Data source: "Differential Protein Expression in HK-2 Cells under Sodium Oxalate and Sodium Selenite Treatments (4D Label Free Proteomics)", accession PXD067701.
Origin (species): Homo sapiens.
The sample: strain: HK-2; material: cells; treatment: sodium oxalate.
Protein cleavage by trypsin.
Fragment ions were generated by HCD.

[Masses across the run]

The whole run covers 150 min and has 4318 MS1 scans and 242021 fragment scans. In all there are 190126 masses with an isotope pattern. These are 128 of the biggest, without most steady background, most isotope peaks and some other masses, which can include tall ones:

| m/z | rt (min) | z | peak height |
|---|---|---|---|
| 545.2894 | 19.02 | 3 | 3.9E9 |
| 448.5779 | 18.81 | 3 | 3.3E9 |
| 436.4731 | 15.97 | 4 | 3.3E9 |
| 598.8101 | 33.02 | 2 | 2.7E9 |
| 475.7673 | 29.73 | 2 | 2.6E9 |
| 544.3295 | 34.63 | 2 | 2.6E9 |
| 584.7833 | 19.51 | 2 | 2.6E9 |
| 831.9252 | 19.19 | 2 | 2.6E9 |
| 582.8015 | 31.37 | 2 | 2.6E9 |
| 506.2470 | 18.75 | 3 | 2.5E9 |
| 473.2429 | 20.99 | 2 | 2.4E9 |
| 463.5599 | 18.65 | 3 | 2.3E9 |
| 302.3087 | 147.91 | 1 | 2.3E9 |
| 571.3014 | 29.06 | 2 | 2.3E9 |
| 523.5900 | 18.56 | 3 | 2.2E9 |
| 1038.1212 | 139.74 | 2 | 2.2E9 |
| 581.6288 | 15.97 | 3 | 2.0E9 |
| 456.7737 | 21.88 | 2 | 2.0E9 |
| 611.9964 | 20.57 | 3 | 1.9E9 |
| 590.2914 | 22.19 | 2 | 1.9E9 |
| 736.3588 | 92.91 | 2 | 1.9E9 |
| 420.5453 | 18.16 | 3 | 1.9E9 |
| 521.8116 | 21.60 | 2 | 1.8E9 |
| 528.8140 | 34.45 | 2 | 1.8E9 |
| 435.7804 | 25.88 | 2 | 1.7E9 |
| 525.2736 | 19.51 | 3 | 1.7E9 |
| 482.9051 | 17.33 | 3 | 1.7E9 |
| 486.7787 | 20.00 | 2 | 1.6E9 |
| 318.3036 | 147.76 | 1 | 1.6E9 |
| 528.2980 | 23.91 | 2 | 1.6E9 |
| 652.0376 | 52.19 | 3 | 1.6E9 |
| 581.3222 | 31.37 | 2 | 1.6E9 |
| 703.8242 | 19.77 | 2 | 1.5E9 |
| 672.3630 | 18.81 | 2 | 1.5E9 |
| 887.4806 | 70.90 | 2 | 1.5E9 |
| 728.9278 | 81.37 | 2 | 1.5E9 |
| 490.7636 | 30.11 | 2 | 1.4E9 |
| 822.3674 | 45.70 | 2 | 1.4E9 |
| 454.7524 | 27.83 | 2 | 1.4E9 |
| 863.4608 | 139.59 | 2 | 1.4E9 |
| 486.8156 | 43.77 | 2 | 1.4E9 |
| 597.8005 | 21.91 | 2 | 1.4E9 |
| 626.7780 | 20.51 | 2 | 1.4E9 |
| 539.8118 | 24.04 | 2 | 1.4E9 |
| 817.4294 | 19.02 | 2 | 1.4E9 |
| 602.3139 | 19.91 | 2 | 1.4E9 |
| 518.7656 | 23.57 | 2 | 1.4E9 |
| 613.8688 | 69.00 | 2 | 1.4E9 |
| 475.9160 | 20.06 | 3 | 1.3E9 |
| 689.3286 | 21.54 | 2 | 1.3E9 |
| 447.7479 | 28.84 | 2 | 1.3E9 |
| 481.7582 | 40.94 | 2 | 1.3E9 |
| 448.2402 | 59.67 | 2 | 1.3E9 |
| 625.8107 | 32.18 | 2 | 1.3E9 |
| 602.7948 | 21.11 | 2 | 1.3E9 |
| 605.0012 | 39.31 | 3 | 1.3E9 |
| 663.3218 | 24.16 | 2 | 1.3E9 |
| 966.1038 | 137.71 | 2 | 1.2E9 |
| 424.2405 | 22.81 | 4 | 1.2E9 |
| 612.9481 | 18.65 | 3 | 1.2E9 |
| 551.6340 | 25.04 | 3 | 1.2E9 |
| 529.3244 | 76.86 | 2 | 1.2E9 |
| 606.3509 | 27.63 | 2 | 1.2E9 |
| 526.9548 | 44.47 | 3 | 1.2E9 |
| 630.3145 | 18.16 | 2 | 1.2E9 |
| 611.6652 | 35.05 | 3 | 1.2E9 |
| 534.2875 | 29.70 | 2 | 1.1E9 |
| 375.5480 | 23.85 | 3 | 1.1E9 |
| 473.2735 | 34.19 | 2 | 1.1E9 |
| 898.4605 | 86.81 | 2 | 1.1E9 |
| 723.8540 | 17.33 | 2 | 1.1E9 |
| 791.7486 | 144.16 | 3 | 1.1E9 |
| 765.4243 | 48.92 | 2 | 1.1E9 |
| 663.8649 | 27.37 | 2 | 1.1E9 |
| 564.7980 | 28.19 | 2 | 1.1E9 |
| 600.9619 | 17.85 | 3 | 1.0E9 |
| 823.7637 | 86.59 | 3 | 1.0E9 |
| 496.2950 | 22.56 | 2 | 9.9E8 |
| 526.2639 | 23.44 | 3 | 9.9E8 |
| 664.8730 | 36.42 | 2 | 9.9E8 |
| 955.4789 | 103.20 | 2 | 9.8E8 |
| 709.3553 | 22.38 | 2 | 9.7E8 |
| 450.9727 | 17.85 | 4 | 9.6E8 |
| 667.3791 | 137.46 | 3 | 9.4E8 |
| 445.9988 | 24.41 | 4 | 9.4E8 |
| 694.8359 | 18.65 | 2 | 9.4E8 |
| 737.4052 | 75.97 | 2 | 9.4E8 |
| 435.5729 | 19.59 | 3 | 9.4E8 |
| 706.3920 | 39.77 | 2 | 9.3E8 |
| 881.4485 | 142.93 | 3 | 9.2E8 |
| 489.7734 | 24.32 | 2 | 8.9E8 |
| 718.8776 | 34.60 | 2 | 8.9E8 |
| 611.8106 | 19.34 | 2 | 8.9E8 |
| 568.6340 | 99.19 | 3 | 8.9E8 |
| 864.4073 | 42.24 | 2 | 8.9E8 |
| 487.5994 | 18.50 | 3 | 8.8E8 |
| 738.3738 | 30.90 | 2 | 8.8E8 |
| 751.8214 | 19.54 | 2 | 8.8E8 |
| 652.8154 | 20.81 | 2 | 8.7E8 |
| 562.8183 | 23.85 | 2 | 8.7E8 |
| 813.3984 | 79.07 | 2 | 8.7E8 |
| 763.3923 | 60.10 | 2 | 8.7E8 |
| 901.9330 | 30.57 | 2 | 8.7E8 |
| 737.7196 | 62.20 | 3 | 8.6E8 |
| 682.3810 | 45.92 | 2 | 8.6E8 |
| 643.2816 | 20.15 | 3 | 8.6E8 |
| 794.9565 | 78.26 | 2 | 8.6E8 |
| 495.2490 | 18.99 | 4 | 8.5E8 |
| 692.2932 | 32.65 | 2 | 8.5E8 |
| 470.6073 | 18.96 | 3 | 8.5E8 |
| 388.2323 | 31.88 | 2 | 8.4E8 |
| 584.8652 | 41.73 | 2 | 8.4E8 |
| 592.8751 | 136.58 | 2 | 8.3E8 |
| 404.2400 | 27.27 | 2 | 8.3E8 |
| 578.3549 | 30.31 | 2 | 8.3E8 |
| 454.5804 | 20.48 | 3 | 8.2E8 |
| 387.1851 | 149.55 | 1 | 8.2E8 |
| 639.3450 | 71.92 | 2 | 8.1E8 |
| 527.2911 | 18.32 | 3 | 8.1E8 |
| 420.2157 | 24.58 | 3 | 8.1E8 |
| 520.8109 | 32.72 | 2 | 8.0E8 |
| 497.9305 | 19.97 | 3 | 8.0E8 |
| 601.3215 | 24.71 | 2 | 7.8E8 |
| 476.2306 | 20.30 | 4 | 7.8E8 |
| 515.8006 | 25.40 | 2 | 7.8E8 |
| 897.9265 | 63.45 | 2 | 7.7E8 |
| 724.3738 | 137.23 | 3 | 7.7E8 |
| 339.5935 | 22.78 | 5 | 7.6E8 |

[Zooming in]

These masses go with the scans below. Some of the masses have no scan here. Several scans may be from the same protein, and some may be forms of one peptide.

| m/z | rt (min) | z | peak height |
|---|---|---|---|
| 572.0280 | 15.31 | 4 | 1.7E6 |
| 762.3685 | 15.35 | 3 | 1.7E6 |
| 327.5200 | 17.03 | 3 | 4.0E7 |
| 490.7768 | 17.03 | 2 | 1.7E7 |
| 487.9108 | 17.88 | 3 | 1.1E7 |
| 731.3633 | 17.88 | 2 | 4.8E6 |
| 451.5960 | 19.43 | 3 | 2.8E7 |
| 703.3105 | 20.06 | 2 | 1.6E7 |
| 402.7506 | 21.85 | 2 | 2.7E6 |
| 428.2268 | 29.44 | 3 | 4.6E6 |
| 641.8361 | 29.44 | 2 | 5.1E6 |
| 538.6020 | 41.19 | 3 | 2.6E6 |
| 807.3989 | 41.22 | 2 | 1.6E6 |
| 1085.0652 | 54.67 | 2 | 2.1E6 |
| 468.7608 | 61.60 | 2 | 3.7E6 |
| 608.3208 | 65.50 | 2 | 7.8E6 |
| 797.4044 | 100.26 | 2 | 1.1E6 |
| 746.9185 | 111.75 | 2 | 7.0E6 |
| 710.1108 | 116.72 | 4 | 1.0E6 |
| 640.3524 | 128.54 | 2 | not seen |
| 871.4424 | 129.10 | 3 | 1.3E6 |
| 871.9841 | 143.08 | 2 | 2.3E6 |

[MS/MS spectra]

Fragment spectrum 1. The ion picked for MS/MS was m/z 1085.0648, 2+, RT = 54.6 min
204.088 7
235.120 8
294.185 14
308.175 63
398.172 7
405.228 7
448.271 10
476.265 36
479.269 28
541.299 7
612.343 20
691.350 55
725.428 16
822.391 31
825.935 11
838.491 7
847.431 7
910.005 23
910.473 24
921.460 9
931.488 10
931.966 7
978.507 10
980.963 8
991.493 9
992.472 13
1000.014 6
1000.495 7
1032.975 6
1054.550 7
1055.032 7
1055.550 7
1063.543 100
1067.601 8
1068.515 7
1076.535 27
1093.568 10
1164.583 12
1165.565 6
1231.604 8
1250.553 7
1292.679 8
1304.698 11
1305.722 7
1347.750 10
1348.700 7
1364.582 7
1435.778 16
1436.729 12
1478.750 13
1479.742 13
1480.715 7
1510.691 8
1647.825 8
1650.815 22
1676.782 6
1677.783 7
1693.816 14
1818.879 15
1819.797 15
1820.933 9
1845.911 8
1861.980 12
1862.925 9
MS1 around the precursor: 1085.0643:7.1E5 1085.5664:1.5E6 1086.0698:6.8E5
Ion assignments:
m/z 294.185: y(2)+
m/z 479.269: y(4)+
m/z 691.350: y(6)+
m/z 822.391: y(7)+
m/z 921.460: y(8)+
m/z 1164.583: y(11)+
m/z 847.431: y(15)++
m/z 931.488: y(17)++
m/z 1000.014: y(18)++
m/z 308.175: b(3)+
m/z 405.228: b(4)+
m/z 476.265: b(5)+
m/z 1347.750: b(13)+
m/z 1478.750: b(14)+
m/z 991.493: y(18)-NH3++
m/z 448.271: a(5)+
m/z 1076.535: precursor-NH3++
m/z 398.172: internal PDGQ
m/z 1479.742: b(14)+ iso1
Call: IGHPAPNFK[+43.0058]ATAVMPDGQFK
Confidence: 70%
Other possibilities: nothing close
Protein: Peroxiredoxin-1 (PRDX1, Q06830), if the peptide is right

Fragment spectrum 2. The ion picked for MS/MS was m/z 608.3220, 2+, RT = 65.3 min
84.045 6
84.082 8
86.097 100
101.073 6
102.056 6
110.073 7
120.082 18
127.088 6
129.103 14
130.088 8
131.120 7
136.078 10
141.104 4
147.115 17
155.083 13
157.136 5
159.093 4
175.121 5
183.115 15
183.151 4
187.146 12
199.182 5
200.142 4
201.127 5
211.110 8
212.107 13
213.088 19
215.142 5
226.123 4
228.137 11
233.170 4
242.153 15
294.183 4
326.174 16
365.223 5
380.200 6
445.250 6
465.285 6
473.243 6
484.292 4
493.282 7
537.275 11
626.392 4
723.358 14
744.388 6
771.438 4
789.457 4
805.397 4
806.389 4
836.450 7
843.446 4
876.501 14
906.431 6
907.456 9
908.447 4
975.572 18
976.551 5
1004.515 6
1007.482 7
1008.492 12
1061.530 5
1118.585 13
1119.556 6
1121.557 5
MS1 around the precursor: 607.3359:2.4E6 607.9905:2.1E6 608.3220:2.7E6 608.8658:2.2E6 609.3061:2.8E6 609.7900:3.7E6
Ion assignments:
m/z 147.115: y(1)+
m/z 294.183: y(2)+
m/z 365.223: y(3)+
m/z 537.275: y(5)+
m/z 723.358: y(6)+
m/z 836.450: y(7)+
m/z 907.456: y(8)+
m/z 1004.515: y(9)+
m/z 1061.530: y(10)+
m/z 1118.585: y(11)+
m/z 155.083: b(2)+
m/z 212.107: b(3)+
m/z 380.200: b(5)+
m/z 493.282: b(6)+
m/z 129.103: y(1)-H2O+
m/z 130.088: y(1)-NH3+
m/z 127.088: a(2)+
m/z 465.285: a(6)+
m/z 226.123: internal GPA
m/z 84.082: K-NH3 immonium
m/z 86.097: L/I immonium
m/z 120.082: F immonium
m/z 159.093: W immonium
Call: PGGPALWGDAFK
Confidence: 99%
Other possibilities: nothing close
Protein: Protein NipSnap homolog 3A (NIPSNAP3A, Q9UFN0)

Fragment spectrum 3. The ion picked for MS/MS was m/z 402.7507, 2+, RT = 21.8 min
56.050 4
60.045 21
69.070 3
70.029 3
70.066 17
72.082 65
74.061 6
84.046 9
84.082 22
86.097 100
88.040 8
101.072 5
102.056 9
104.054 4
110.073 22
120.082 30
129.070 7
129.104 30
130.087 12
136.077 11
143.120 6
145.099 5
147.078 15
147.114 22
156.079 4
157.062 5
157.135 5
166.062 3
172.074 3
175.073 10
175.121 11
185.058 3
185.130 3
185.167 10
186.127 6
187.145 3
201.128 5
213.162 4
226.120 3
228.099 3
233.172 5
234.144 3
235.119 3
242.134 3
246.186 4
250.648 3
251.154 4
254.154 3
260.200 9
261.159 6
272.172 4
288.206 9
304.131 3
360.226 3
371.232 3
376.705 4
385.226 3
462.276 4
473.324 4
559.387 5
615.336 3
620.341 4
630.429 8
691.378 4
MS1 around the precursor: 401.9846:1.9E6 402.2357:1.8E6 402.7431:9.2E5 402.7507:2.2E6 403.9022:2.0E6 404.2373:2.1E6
Ion assignments:
m/z 147.114: y(1)+
m/z 260.200: y(2)+
m/z 559.387: y(5)+
m/z 630.429: y(6)+
m/z 175.073: b(2)+
m/z 129.104: y(1)-H2O+
m/z 130.087: y(1)-NH3+
m/z 157.062: b(2)-H2O+
m/z 228.099: b(3)-H2O+
m/z 60.045: a(1)+
m/z 147.078: a(2)+
m/z 185.167: internal LV-CO
m/z 201.128: internal SL
m/z 213.162: internal LV
m/z 371.232: internal ASLV
m/z 72.082: V immonium
m/z 84.082: K-NH3 immonium
m/z 86.097: L/I immonium
Call: SSASLVLK
Confidence: 50%
Other possibilities: nothing close
Protein: Isoform B of Solute carrier family 25 member 3 (SLC25A3, Q00325-2) (or a close relative), if the peptide is right

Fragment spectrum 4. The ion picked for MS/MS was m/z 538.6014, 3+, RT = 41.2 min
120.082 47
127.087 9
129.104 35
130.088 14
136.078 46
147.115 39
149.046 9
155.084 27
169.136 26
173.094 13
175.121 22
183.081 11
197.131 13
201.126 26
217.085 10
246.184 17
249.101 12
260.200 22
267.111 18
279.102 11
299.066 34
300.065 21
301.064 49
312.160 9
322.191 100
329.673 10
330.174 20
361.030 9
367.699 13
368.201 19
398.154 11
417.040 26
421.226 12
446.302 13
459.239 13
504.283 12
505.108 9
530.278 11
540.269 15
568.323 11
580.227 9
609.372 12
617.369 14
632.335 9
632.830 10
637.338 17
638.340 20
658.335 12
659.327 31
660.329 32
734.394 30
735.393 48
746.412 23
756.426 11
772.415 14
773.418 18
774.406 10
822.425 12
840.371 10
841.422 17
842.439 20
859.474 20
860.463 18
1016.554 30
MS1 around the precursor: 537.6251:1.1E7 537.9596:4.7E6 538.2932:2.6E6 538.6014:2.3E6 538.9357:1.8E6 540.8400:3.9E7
Ion assignments:
m/z 147.115: y(1)+
m/z 246.184: y(2)+
m/z 446.302: y(4)+
m/z 609.372: y(5)+
m/z 1016.554: y(8)+
m/z 129.104: y(1)-H2O+
m/z 130.088: y(1)-NH3+
m/z 632.830: y(10)-H2O++
m/z 183.081: b(2)-H2O+
m/z 580.227: b(5)-H2O+
m/z 173.094: a(2)+
m/z 398.154: internal MEH
m/z 120.082: F immonium
m/z 136.078: Y immonium
Call: EAMEHPYFYTVVK
Confidence: 99%
Other possibilities: nothing close
Protein: Casein kinase II subunit alpha (CSNK2A1, P68400) (or a close relative)

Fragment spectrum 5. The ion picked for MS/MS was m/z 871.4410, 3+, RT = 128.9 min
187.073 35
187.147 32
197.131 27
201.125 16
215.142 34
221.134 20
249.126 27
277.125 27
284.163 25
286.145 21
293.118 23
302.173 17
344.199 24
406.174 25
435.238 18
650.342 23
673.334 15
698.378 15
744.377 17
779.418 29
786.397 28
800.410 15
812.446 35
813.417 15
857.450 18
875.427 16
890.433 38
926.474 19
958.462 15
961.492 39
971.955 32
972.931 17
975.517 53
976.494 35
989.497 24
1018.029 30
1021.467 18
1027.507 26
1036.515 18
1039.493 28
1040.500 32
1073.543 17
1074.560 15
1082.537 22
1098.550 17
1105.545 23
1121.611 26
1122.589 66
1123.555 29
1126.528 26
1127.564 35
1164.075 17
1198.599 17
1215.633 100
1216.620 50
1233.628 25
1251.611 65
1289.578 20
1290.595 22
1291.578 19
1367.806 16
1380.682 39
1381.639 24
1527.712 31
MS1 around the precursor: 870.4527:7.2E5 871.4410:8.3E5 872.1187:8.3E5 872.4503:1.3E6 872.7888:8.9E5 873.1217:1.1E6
Ion assignments:
m/z 1215.633: y(12)+
m/z 875.427: y(16)++
m/z 961.492: y(18)++
m/z 1018.029: y(19)++
m/z 1082.537: y(20)++
m/z 1164.075: y(21)++
m/z 187.073: b(2)+
m/z 286.145: b(3)+
m/z 890.433: y(8)-NH3+
m/z 1198.599: y(12)-NH3+
m/z 1073.543: y(20)-H2O++
m/z 1233.628: y(23)-NH3++
Call: EGVYELATFQMKPGGPALWGDAFK
Confidence: 90%
Other possibilities: nothing close
Protein: Protein NipSnap homolog 3A (NIPSNAP3A, Q9UFN0)

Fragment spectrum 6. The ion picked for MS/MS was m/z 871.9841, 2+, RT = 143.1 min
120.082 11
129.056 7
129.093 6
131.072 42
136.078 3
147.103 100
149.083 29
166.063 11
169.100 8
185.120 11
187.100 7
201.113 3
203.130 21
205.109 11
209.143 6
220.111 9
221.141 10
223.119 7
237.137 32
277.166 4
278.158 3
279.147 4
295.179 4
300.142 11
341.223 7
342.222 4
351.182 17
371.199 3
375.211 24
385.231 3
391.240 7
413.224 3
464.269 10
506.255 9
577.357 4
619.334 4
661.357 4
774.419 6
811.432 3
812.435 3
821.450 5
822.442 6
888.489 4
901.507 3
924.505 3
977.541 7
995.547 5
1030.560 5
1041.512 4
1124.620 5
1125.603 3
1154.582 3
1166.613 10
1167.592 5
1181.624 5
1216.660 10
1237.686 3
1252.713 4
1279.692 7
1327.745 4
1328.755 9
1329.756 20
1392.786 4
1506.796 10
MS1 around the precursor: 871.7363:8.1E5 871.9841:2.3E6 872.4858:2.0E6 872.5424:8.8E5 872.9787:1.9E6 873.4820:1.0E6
Ion assignments:
m/z 278.158: y(2)+
m/z 375.211: y(3)+
m/z 506.255: y(4)+
m/z 619.334: y(5)+
m/z 1166.613: y(10)+
m/z 1279.692: y(11)+
m/z 1392.786: y(12)+
m/z 1506.796: y(13)+
m/z 822.442: y(14)++
m/z 237.137: b(2)+
m/z 351.182: b(3)+
m/z 464.269: b(4)+
m/z 577.357: b(5)+
m/z 1124.620: b(10)+
m/z 1237.686: b(11)+
m/z 661.357: b(6)-NH3+
m/z 209.143: a(2)+
m/z 341.223: internal NLI
m/z 413.224: internal ALMP
m/z 120.082: F immonium
Call: VHNLITDFLALMPMK
Confidence: 99%
Other possibilities: nothing close
Protein: Nuclear pore complex protein Nup205 (NUP205, Q92621)

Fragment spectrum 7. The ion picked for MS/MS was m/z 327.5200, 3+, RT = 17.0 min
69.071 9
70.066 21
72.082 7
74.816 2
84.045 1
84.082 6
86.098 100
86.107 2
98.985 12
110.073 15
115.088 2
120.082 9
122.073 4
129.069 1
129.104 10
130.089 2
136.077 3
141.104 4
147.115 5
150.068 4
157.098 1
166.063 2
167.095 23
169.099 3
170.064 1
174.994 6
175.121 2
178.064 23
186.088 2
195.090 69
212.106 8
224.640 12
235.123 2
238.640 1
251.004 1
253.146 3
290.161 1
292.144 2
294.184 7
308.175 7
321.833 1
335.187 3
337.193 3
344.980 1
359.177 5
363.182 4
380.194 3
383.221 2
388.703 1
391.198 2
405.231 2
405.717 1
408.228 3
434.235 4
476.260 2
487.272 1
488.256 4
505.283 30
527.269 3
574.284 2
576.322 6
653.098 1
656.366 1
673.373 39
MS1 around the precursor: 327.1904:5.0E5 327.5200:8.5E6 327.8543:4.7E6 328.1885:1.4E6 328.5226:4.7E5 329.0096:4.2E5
Ion assignments:
m/z 147.115: y(1)+
m/z 294.184: y(2)+
m/z 408.228: y(3)+
m/z 505.283: y(4)+
m/z 253.146: y(4)++
m/z 576.322: y(5)+
m/z 673.373: y(6)+
m/z 337.193: y(6)++
m/z 405.717: y(7)++
m/z 434.235: y(8)++
m/z 308.175: b(3)+
m/z 405.231: b(4)+
m/z 476.260: b(5)+
m/z 238.640: b(5)++
m/z 129.104: y(1)-H2O+
m/z 130.089: y(1)-NH3+
m/z 391.198: y(3)-NH3+
m/z 487.272: y(4)-H2O+
m/z 488.256: y(4)-NH3+
m/z 290.161: b(3)-H2O+
m/z 335.187: b(7)-H2O++
m/z 141.104: internal PA-CO
m/z 167.095: internal GH-CO
m/z 169.099: internal PA
m/z 195.090: internal GH
m/z 212.106: internal PN
m/z 235.123: internal HP
m/z 292.144: internal GHP
m/z 359.177: internal PNF
m/z 363.182: internal GHPA
m/z 380.194: internal PAPN
m/z 527.269: internal PAPNF
m/z 70.066: P immonium
m/z 84.082: K-NH3 immonium
m/z 86.098: L/I immonium
m/z 110.073: H immonium
m/z 120.082: F immonium
Call: IGHPAPNFK
Confidence: 99%
Other possibilities: nothing close
Protein: Peroxiredoxin-1 (PRDX1, Q06830)

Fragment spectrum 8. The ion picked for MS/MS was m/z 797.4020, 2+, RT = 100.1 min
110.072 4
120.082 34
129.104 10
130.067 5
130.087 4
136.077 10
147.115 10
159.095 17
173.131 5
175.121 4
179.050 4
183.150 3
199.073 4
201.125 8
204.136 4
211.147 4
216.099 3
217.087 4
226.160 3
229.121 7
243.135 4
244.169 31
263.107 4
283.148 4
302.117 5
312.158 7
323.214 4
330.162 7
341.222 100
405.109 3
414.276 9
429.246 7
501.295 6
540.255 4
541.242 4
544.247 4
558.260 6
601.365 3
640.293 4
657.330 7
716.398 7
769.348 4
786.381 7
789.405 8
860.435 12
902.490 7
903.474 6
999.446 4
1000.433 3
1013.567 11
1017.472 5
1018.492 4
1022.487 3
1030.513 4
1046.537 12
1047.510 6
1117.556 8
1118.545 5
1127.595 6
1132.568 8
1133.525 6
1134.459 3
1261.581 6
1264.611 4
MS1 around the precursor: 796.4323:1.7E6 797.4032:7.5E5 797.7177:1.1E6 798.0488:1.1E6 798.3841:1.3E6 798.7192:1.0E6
Ion assignments:
m/z 147.115: y(1)+
m/z 204.136: y(2)+
m/z 414.276: y(4)+
m/z 501.295: y(5)+
m/z 789.405: y(7)+
m/z 860.435: y(8)+
m/z 1046.537: y(9)+
m/z 1117.556: y(10)+
m/z 1264.611: y(11)+
m/z 217.087: b(2)+
m/z 330.162: b(3)+
m/z 129.104: y(1)-H2O+
m/z 130.087: y(1)-NH3+
m/z 199.073: b(2)-H2O+
m/z 312.158: b(3)-H2O+
m/z 120.082: F immonium
m/z 159.095: W immonium
Call: ESLFAWAC[+57.0215]QSPLGK
Confidence: 99%
Other possibilities: nothing close
Protein: Nuclear pore complex protein Nup205 (NUP205, Q92621)

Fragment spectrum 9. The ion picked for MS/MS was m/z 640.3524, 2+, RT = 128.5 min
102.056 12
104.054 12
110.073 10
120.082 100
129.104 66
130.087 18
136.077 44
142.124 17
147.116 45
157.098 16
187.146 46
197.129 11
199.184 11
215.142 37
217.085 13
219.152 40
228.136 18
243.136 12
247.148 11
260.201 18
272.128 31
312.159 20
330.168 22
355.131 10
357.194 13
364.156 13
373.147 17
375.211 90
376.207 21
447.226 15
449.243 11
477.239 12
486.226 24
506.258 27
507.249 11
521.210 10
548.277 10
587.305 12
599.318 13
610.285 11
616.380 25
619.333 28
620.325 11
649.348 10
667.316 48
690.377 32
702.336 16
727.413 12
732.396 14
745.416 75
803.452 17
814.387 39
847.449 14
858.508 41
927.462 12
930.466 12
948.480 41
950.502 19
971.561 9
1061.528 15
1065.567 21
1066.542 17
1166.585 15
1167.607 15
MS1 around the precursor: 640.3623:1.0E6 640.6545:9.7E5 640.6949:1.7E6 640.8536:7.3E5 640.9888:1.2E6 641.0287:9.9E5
Relative to scan 6, this peptide measures about 463.26 Da lighter. The peaks in common include scan 6's y(3)+, y(4)+ and y(5)+.
Ion assignments:
m/z 147.116: y(1)+
m/z 375.211: y(3)+
m/z 506.258: y(4)+
m/z 619.333: y(5)+
m/z 690.377: y(6)+
m/z 803.452: y(7)+
m/z 950.502: y(8)+
m/z 1065.567: y(9)+
m/z 1166.585: y(10)+
m/z 215.142: b(2)+
m/z 330.168: b(3)+
m/z 477.239: b(4)+
m/z 129.104: y(1)-H2O+
m/z 130.087: y(1)-NH3+
m/z 197.129: b(2)-H2O+
m/z 312.159: b(3)-H2O+
m/z 187.146: a(2)+
m/z 449.243: a(4)+
m/z 364.156: internal TDF
m/z 447.226: internal DFLA
m/z 104.054: M immonium
m/z 120.082: F immonium
Call: ITDFLALMPMK
Confidence: 99%
Other possibilities: nothing close
Protein: Nuclear pore complex protein Nup205 (NUP205, Q92621)

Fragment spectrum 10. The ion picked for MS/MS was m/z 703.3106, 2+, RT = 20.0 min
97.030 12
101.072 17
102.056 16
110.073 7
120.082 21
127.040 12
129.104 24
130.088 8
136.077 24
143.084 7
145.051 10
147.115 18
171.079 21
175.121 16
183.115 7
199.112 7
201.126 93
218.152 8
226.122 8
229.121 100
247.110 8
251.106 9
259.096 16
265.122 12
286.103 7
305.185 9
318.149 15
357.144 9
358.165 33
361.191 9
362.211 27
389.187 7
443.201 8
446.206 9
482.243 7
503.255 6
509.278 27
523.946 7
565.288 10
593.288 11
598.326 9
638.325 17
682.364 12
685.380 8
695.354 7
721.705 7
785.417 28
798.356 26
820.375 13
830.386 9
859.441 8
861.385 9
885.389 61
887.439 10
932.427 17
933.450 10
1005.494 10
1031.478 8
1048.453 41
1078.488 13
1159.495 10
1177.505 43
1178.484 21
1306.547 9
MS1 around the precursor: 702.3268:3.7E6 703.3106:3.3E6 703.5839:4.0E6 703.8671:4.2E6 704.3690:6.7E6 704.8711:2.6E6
Ion assignments:
m/z 147.115: y(1)+
m/z 218.152: y(2)+
m/z 305.185: y(3)+
m/z 362.211: y(4)+
m/z 509.278: y(5)+
m/z 638.325: y(6)+
m/z 798.356: y(7)+
m/z 885.389: y(8)+
m/z 443.201: y(8)++
m/z 1048.453: y(9)+
m/z 1177.505: y(10)+
m/z 1306.547: y(11)+
m/z 229.121: b(2)+
m/z 358.165: b(3)+
m/z 129.104: y(1)-H2O+
m/z 130.088: y(1)-NH3+
m/z 1159.495: y(10)-H2O+
m/z 201.126: a(2)+
m/z 251.106: internal YS
m/z 259.096: internal EE
m/z 102.056: E immonium
m/z 120.082: F immonium
m/z 136.077: Y immonium
Call: VEEYSC[+57.0215]EFGSAK
Confidence: 99%
Other possibilities: nothing close
Protein: Isoform B of Solute carrier family 25 member 3 (SLC25A3, Q00325-2)

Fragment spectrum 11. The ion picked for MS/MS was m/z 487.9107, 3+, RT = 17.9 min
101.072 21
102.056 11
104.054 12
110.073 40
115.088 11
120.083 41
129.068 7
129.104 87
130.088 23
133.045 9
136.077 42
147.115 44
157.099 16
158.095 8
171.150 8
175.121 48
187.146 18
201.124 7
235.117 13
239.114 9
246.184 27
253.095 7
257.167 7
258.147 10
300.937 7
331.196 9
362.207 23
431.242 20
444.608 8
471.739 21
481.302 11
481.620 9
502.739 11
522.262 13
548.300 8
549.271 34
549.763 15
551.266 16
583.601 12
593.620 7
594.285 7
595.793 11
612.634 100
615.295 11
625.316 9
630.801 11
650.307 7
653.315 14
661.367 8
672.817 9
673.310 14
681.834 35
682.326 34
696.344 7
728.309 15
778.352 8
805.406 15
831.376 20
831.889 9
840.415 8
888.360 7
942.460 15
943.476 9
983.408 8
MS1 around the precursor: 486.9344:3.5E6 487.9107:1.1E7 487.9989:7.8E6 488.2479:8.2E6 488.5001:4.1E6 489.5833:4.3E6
Ion assignments:
m/z 147.115: y(1)+
m/z 362.207: y(3)+
m/z 805.406: y(7)+
m/z 942.460: y(8)+
m/z 471.739: y(8)++
m/z 522.262: y(9)++
m/z 595.793: y(10)++
m/z 653.315: y(11)++
m/z 681.834: y(12)++
m/z 157.099: b(2)+
m/z 594.285: b(11)++
m/z 130.088: y(1)-NH3+
m/z 258.147: y(2)-NH3+
m/z 672.817: y(12)-H2O++
m/z 673.310: y(12)-NH3++
m/z 129.104: a(2)+
m/z 101.072: Q immonium
m/z 110.073: H immonium
m/z 120.083: F immonium
Call: VGDFTHDQSISQK
Confidence: 99%
Other possibilities: nothing close
Protein: Nuclear pore complex protein Nup205 (NUP205, Q92621)

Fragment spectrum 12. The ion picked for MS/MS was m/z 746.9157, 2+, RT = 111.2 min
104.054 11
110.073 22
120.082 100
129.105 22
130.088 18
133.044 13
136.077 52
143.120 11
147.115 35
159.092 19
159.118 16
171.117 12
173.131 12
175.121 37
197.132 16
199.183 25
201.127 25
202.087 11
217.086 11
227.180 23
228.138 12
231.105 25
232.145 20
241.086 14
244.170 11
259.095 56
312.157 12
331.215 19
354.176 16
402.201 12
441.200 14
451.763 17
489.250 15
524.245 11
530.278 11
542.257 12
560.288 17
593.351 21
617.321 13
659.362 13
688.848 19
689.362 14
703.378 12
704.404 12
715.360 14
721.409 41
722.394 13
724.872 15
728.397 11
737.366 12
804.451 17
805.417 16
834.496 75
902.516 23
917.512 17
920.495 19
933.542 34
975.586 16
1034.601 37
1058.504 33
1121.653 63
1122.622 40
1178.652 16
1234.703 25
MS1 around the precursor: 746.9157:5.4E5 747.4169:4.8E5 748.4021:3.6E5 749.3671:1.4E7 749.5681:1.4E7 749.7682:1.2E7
Ion assignments:
m/z 175.121: y(1)+
m/z 232.145: y(2)+
m/z 331.215: y(3)+
m/z 593.351: y(5)+
m/z 721.409: y(6)+
m/z 834.496: y(7)+
m/z 933.542: y(8)+
m/z 1034.601: y(9)+
m/z 1121.653: y(10)+
m/z 1234.703: y(11)+
m/z 259.095: b(2)+
m/z 241.086: b(2)-H2O+
m/z 354.176: b(3)-H2O+
m/z 441.200: b(4)-H2O+
m/z 542.257: b(5)-H2O+
m/z 231.105: a(2)+
m/z 136.077: Y immonium
Call: EEISTVLQYVVGR
Confidence: 99%
Other possibilities: nothing close
Protein: Nuclear pore complex protein Nup205 (NUP205, Q92621)

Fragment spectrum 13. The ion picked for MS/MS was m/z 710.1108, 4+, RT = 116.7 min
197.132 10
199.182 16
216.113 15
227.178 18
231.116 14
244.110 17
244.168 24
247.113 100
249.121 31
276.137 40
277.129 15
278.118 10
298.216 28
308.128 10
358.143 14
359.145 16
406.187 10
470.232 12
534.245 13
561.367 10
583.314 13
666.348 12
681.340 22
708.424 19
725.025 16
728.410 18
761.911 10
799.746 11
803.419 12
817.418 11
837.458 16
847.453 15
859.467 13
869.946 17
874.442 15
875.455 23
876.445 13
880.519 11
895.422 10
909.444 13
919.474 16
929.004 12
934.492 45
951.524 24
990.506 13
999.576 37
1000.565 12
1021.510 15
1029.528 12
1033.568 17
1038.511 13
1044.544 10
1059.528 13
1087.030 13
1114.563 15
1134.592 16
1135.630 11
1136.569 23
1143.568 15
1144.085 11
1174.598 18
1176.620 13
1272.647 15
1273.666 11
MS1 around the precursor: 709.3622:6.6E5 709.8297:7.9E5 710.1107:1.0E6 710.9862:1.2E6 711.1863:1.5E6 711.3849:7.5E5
Ion assignments:
m/z 817.418: y(7)+
m/z 1044.544: y(9)+
m/z 1272.647: y(11)+
m/z 761.911: y(13)++
m/z 869.946: y(15)++
m/z 919.474: y(16)++
m/z 1029.528: y(18)++
m/z 1087.030: y(19)++
m/z 725.025: y(19)+++
m/z 1143.568: y(20)++
m/z 534.245: b(4)-H2O+
m/z 249.121: a(2)+
Call: EFFQIDGYVTDHIEVVQDHSALFK
Confidence: 90%
Other possibilities: nothing close
Protein: KIF-binding protein (KIFBP, Q96EK5)

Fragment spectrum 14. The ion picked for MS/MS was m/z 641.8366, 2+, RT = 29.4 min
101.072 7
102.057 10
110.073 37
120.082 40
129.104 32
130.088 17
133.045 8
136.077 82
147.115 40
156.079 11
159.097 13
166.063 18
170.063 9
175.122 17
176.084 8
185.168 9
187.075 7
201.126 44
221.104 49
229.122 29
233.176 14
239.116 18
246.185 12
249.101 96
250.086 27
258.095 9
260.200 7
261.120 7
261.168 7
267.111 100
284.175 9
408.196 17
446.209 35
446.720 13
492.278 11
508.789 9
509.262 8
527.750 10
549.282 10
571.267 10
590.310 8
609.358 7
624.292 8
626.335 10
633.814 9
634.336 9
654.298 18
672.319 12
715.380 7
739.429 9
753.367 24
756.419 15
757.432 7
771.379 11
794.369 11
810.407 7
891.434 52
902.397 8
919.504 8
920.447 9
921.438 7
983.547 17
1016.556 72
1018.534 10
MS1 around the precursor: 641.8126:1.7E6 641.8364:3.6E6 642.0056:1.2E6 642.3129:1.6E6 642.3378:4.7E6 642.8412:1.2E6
Relative to scan 4, this peptide measures about 331.12 Da lighter. Recurring here: that scan's y(1)+, y(2)+, y(5)+ and y(8)+.
Ion assignments:
m/z 147.115: y(1)+
m/z 246.185: y(2)+
m/z 609.358: y(5)+
m/z 919.504: y(7)+
m/z 1016.556: y(8)+
m/z 508.789: y(8)++
m/z 267.111: b(2)+
m/z 129.104: y(1)-H2O+
m/z 130.088: y(1)-NH3+
m/z 249.101: b(2)-H2O+
m/z 102.057: a(1)+
m/z 239.116: a(2)+
m/z 201.126: internal TV
m/z 408.196: internal PYF
m/z 771.379: internal PYFYTV
m/z 110.073: H immonium
m/z 120.082: F immonium
m/z 136.077: Y immonium
Call: EHPYFYTVVK
Confidence: 99%
Other possibilities: nothing close
Protein: Casein kinase II subunit alpha (CSNK2A1, P68400) (or a close relative)

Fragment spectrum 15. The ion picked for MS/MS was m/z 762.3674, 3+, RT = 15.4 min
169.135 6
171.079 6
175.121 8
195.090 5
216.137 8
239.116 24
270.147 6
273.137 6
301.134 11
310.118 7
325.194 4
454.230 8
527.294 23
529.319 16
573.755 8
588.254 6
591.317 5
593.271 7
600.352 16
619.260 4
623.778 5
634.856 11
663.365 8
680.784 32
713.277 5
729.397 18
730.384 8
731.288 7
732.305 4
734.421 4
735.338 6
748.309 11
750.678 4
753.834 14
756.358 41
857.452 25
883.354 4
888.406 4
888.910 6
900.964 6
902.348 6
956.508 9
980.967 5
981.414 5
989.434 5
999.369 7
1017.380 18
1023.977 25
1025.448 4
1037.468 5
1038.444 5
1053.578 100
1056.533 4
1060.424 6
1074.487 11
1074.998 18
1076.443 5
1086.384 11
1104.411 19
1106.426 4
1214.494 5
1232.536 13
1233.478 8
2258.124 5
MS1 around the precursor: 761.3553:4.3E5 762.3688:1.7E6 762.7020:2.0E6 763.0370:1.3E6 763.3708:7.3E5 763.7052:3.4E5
Ion assignments:
m/z 175.121: y(1)+
m/z 529.319: y(5)+
m/z 600.352: y(6)+
m/z 729.397: y(7)+
m/z 857.452: y(8)+
m/z 1053.578: y(10)+
m/z 527.294: y(10)++
m/z 634.856: y(12)++
m/z 1023.977: y(20)++
m/z 239.116: b(2)+
m/z 731.288: b(7)+
m/z 902.348: b(9)+
m/z 1017.380: b(10)+
m/z 1104.411: b(11)+
m/z 713.277: b(7)-H2O+
m/z 999.369: b(10)-H2O+
m/z 1086.384: b(11)-H2O+
m/z 1214.494: b(12)-H2O+
m/z 756.358: precursor-H2O+++
m/z 216.137: internal SK
m/z 454.230: internal PVQE
Call: HTSC[+57.0215]SSAGNDSKPVQEAPSVAR
Confidence: 99%
Other possibilities: nothing close
Protein: Stromal interaction molecule 2 (STIM2, Q9P246)

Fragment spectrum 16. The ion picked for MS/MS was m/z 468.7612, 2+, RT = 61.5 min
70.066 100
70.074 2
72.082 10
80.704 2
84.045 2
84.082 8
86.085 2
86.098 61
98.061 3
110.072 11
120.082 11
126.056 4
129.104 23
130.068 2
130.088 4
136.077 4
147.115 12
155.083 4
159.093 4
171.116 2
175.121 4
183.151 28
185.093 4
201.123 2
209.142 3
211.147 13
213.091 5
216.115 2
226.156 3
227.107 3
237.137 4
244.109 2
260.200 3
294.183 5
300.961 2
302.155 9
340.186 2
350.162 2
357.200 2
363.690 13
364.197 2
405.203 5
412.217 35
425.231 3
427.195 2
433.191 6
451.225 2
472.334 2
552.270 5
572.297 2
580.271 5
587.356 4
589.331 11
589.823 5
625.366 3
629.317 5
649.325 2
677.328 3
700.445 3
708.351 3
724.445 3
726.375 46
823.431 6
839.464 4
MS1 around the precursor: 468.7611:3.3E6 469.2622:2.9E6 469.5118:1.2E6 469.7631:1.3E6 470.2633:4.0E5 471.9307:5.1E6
Ion assignments:
m/z 147.115: y(1)+
m/z 294.183: y(2)+
m/z 425.231: y(3)+
m/z 572.297: y(4)+
m/z 629.317: y(5)+
m/z 726.375: y(6)+
m/z 363.690: y(6)++
m/z 823.431: y(7)+
m/z 412.217: y(7)++
m/z 211.147: b(2)+
m/z 129.104: y(1)-H2O+
m/z 130.088: y(1)-NH3+
m/z 183.151: a(2)+
m/z 155.083: internal PG
m/z 302.155: internal PGF
m/z 70.066: P immonium
m/z 84.082: K-NH3 immonium
m/z 86.098: L/I immonium
m/z 120.082: F immonium
Call: LPPGFMFK
Confidence: 99%
Other possibilities: nothing close
Protein: Myc box-dependent-interacting protein 1 (BIN1, O00499)

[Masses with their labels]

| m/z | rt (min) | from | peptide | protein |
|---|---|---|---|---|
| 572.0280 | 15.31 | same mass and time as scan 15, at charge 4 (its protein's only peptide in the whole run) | HTSC[+57.0215]SSAGNDSKPVQEAPSVAR | STIM2 (rests on one peptide) |
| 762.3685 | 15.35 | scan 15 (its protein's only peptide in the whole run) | HTSC[+57.0215]SSAGNDSKPVQEAPSVAR | STIM2 (rests on one peptide) |
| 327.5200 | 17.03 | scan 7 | IGHPAPNFK | PRDX1 |
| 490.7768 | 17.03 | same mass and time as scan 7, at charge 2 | IGHPAPNFK | PRDX1 |
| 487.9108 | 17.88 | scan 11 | VGDFTHDQSISQK | NUP205 |
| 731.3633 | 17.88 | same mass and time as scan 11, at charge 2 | VGDFTHDQSISQK | NUP205 |
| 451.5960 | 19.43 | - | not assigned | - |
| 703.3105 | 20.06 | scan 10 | VEEYSC[+57.0215]EFGSAK | SLC25A3 |
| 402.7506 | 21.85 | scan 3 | SSASLVLK (uncertain) | SLC25A3 (or a close relative), if the peptide is right |
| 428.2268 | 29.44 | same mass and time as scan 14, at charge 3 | EHPYFYTVVK | CSNK2A1 (or a close relative) |
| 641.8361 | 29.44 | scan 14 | EHPYFYTVVK | CSNK2A1 (or a close relative) |
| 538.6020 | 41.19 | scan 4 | EAMEHPYFYTVVK | CSNK2A1 (or a close relative) |
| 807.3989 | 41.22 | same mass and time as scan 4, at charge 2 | EAMEHPYFYTVVK | CSNK2A1 (or a close relative) |
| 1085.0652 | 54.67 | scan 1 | IGHPAPNFK[+43.0058]ATAVMPDGQFK (uncertain) | PRDX1, if the peptide is right |
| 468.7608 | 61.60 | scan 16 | LPPGFMFK | BIN1 |
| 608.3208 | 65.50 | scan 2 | PGGPALWGDAFK | NIPSNAP3A |
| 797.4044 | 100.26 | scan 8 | ESLFAWAC[+57.0215]QSPLGK | NUP205 |
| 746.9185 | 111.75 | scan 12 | EEISTVLQYVVGR | NUP205 |
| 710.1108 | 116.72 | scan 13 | EFFQIDGYVTDHIEVVQDHSALFK | KIFBP |
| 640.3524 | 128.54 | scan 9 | ITDFLALMPMK | NUP205 |
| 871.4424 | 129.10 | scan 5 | EGVYELATFQMKPGGPALWGDAFK | NIPSNAP3A |
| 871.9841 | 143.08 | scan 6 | VHNLITDFLALMPMK | NUP205 |

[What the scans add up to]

- Scans 2 and 5: 2 peptides of Protein NipSnap homolog 3A (NIPSNAP3A, Q9UFN0). These scans cover residues 143-166 of its 247 residues.
- Scans 4 and 14: 2 peptides of Casein kinase II subunit alpha (CSNK2A1, P68400). These scans cover residues 317-329 of its 391 residues. Each could also come from a close relative.
- Scans 6, 8, 9, 11 and 12: 5 peptides of Nuclear pore complex protein Nup205 (NUP205, Q92621). These scans cover residues 230-243, 392-406, 934-946 and 1257-1269 of its 2012 residues.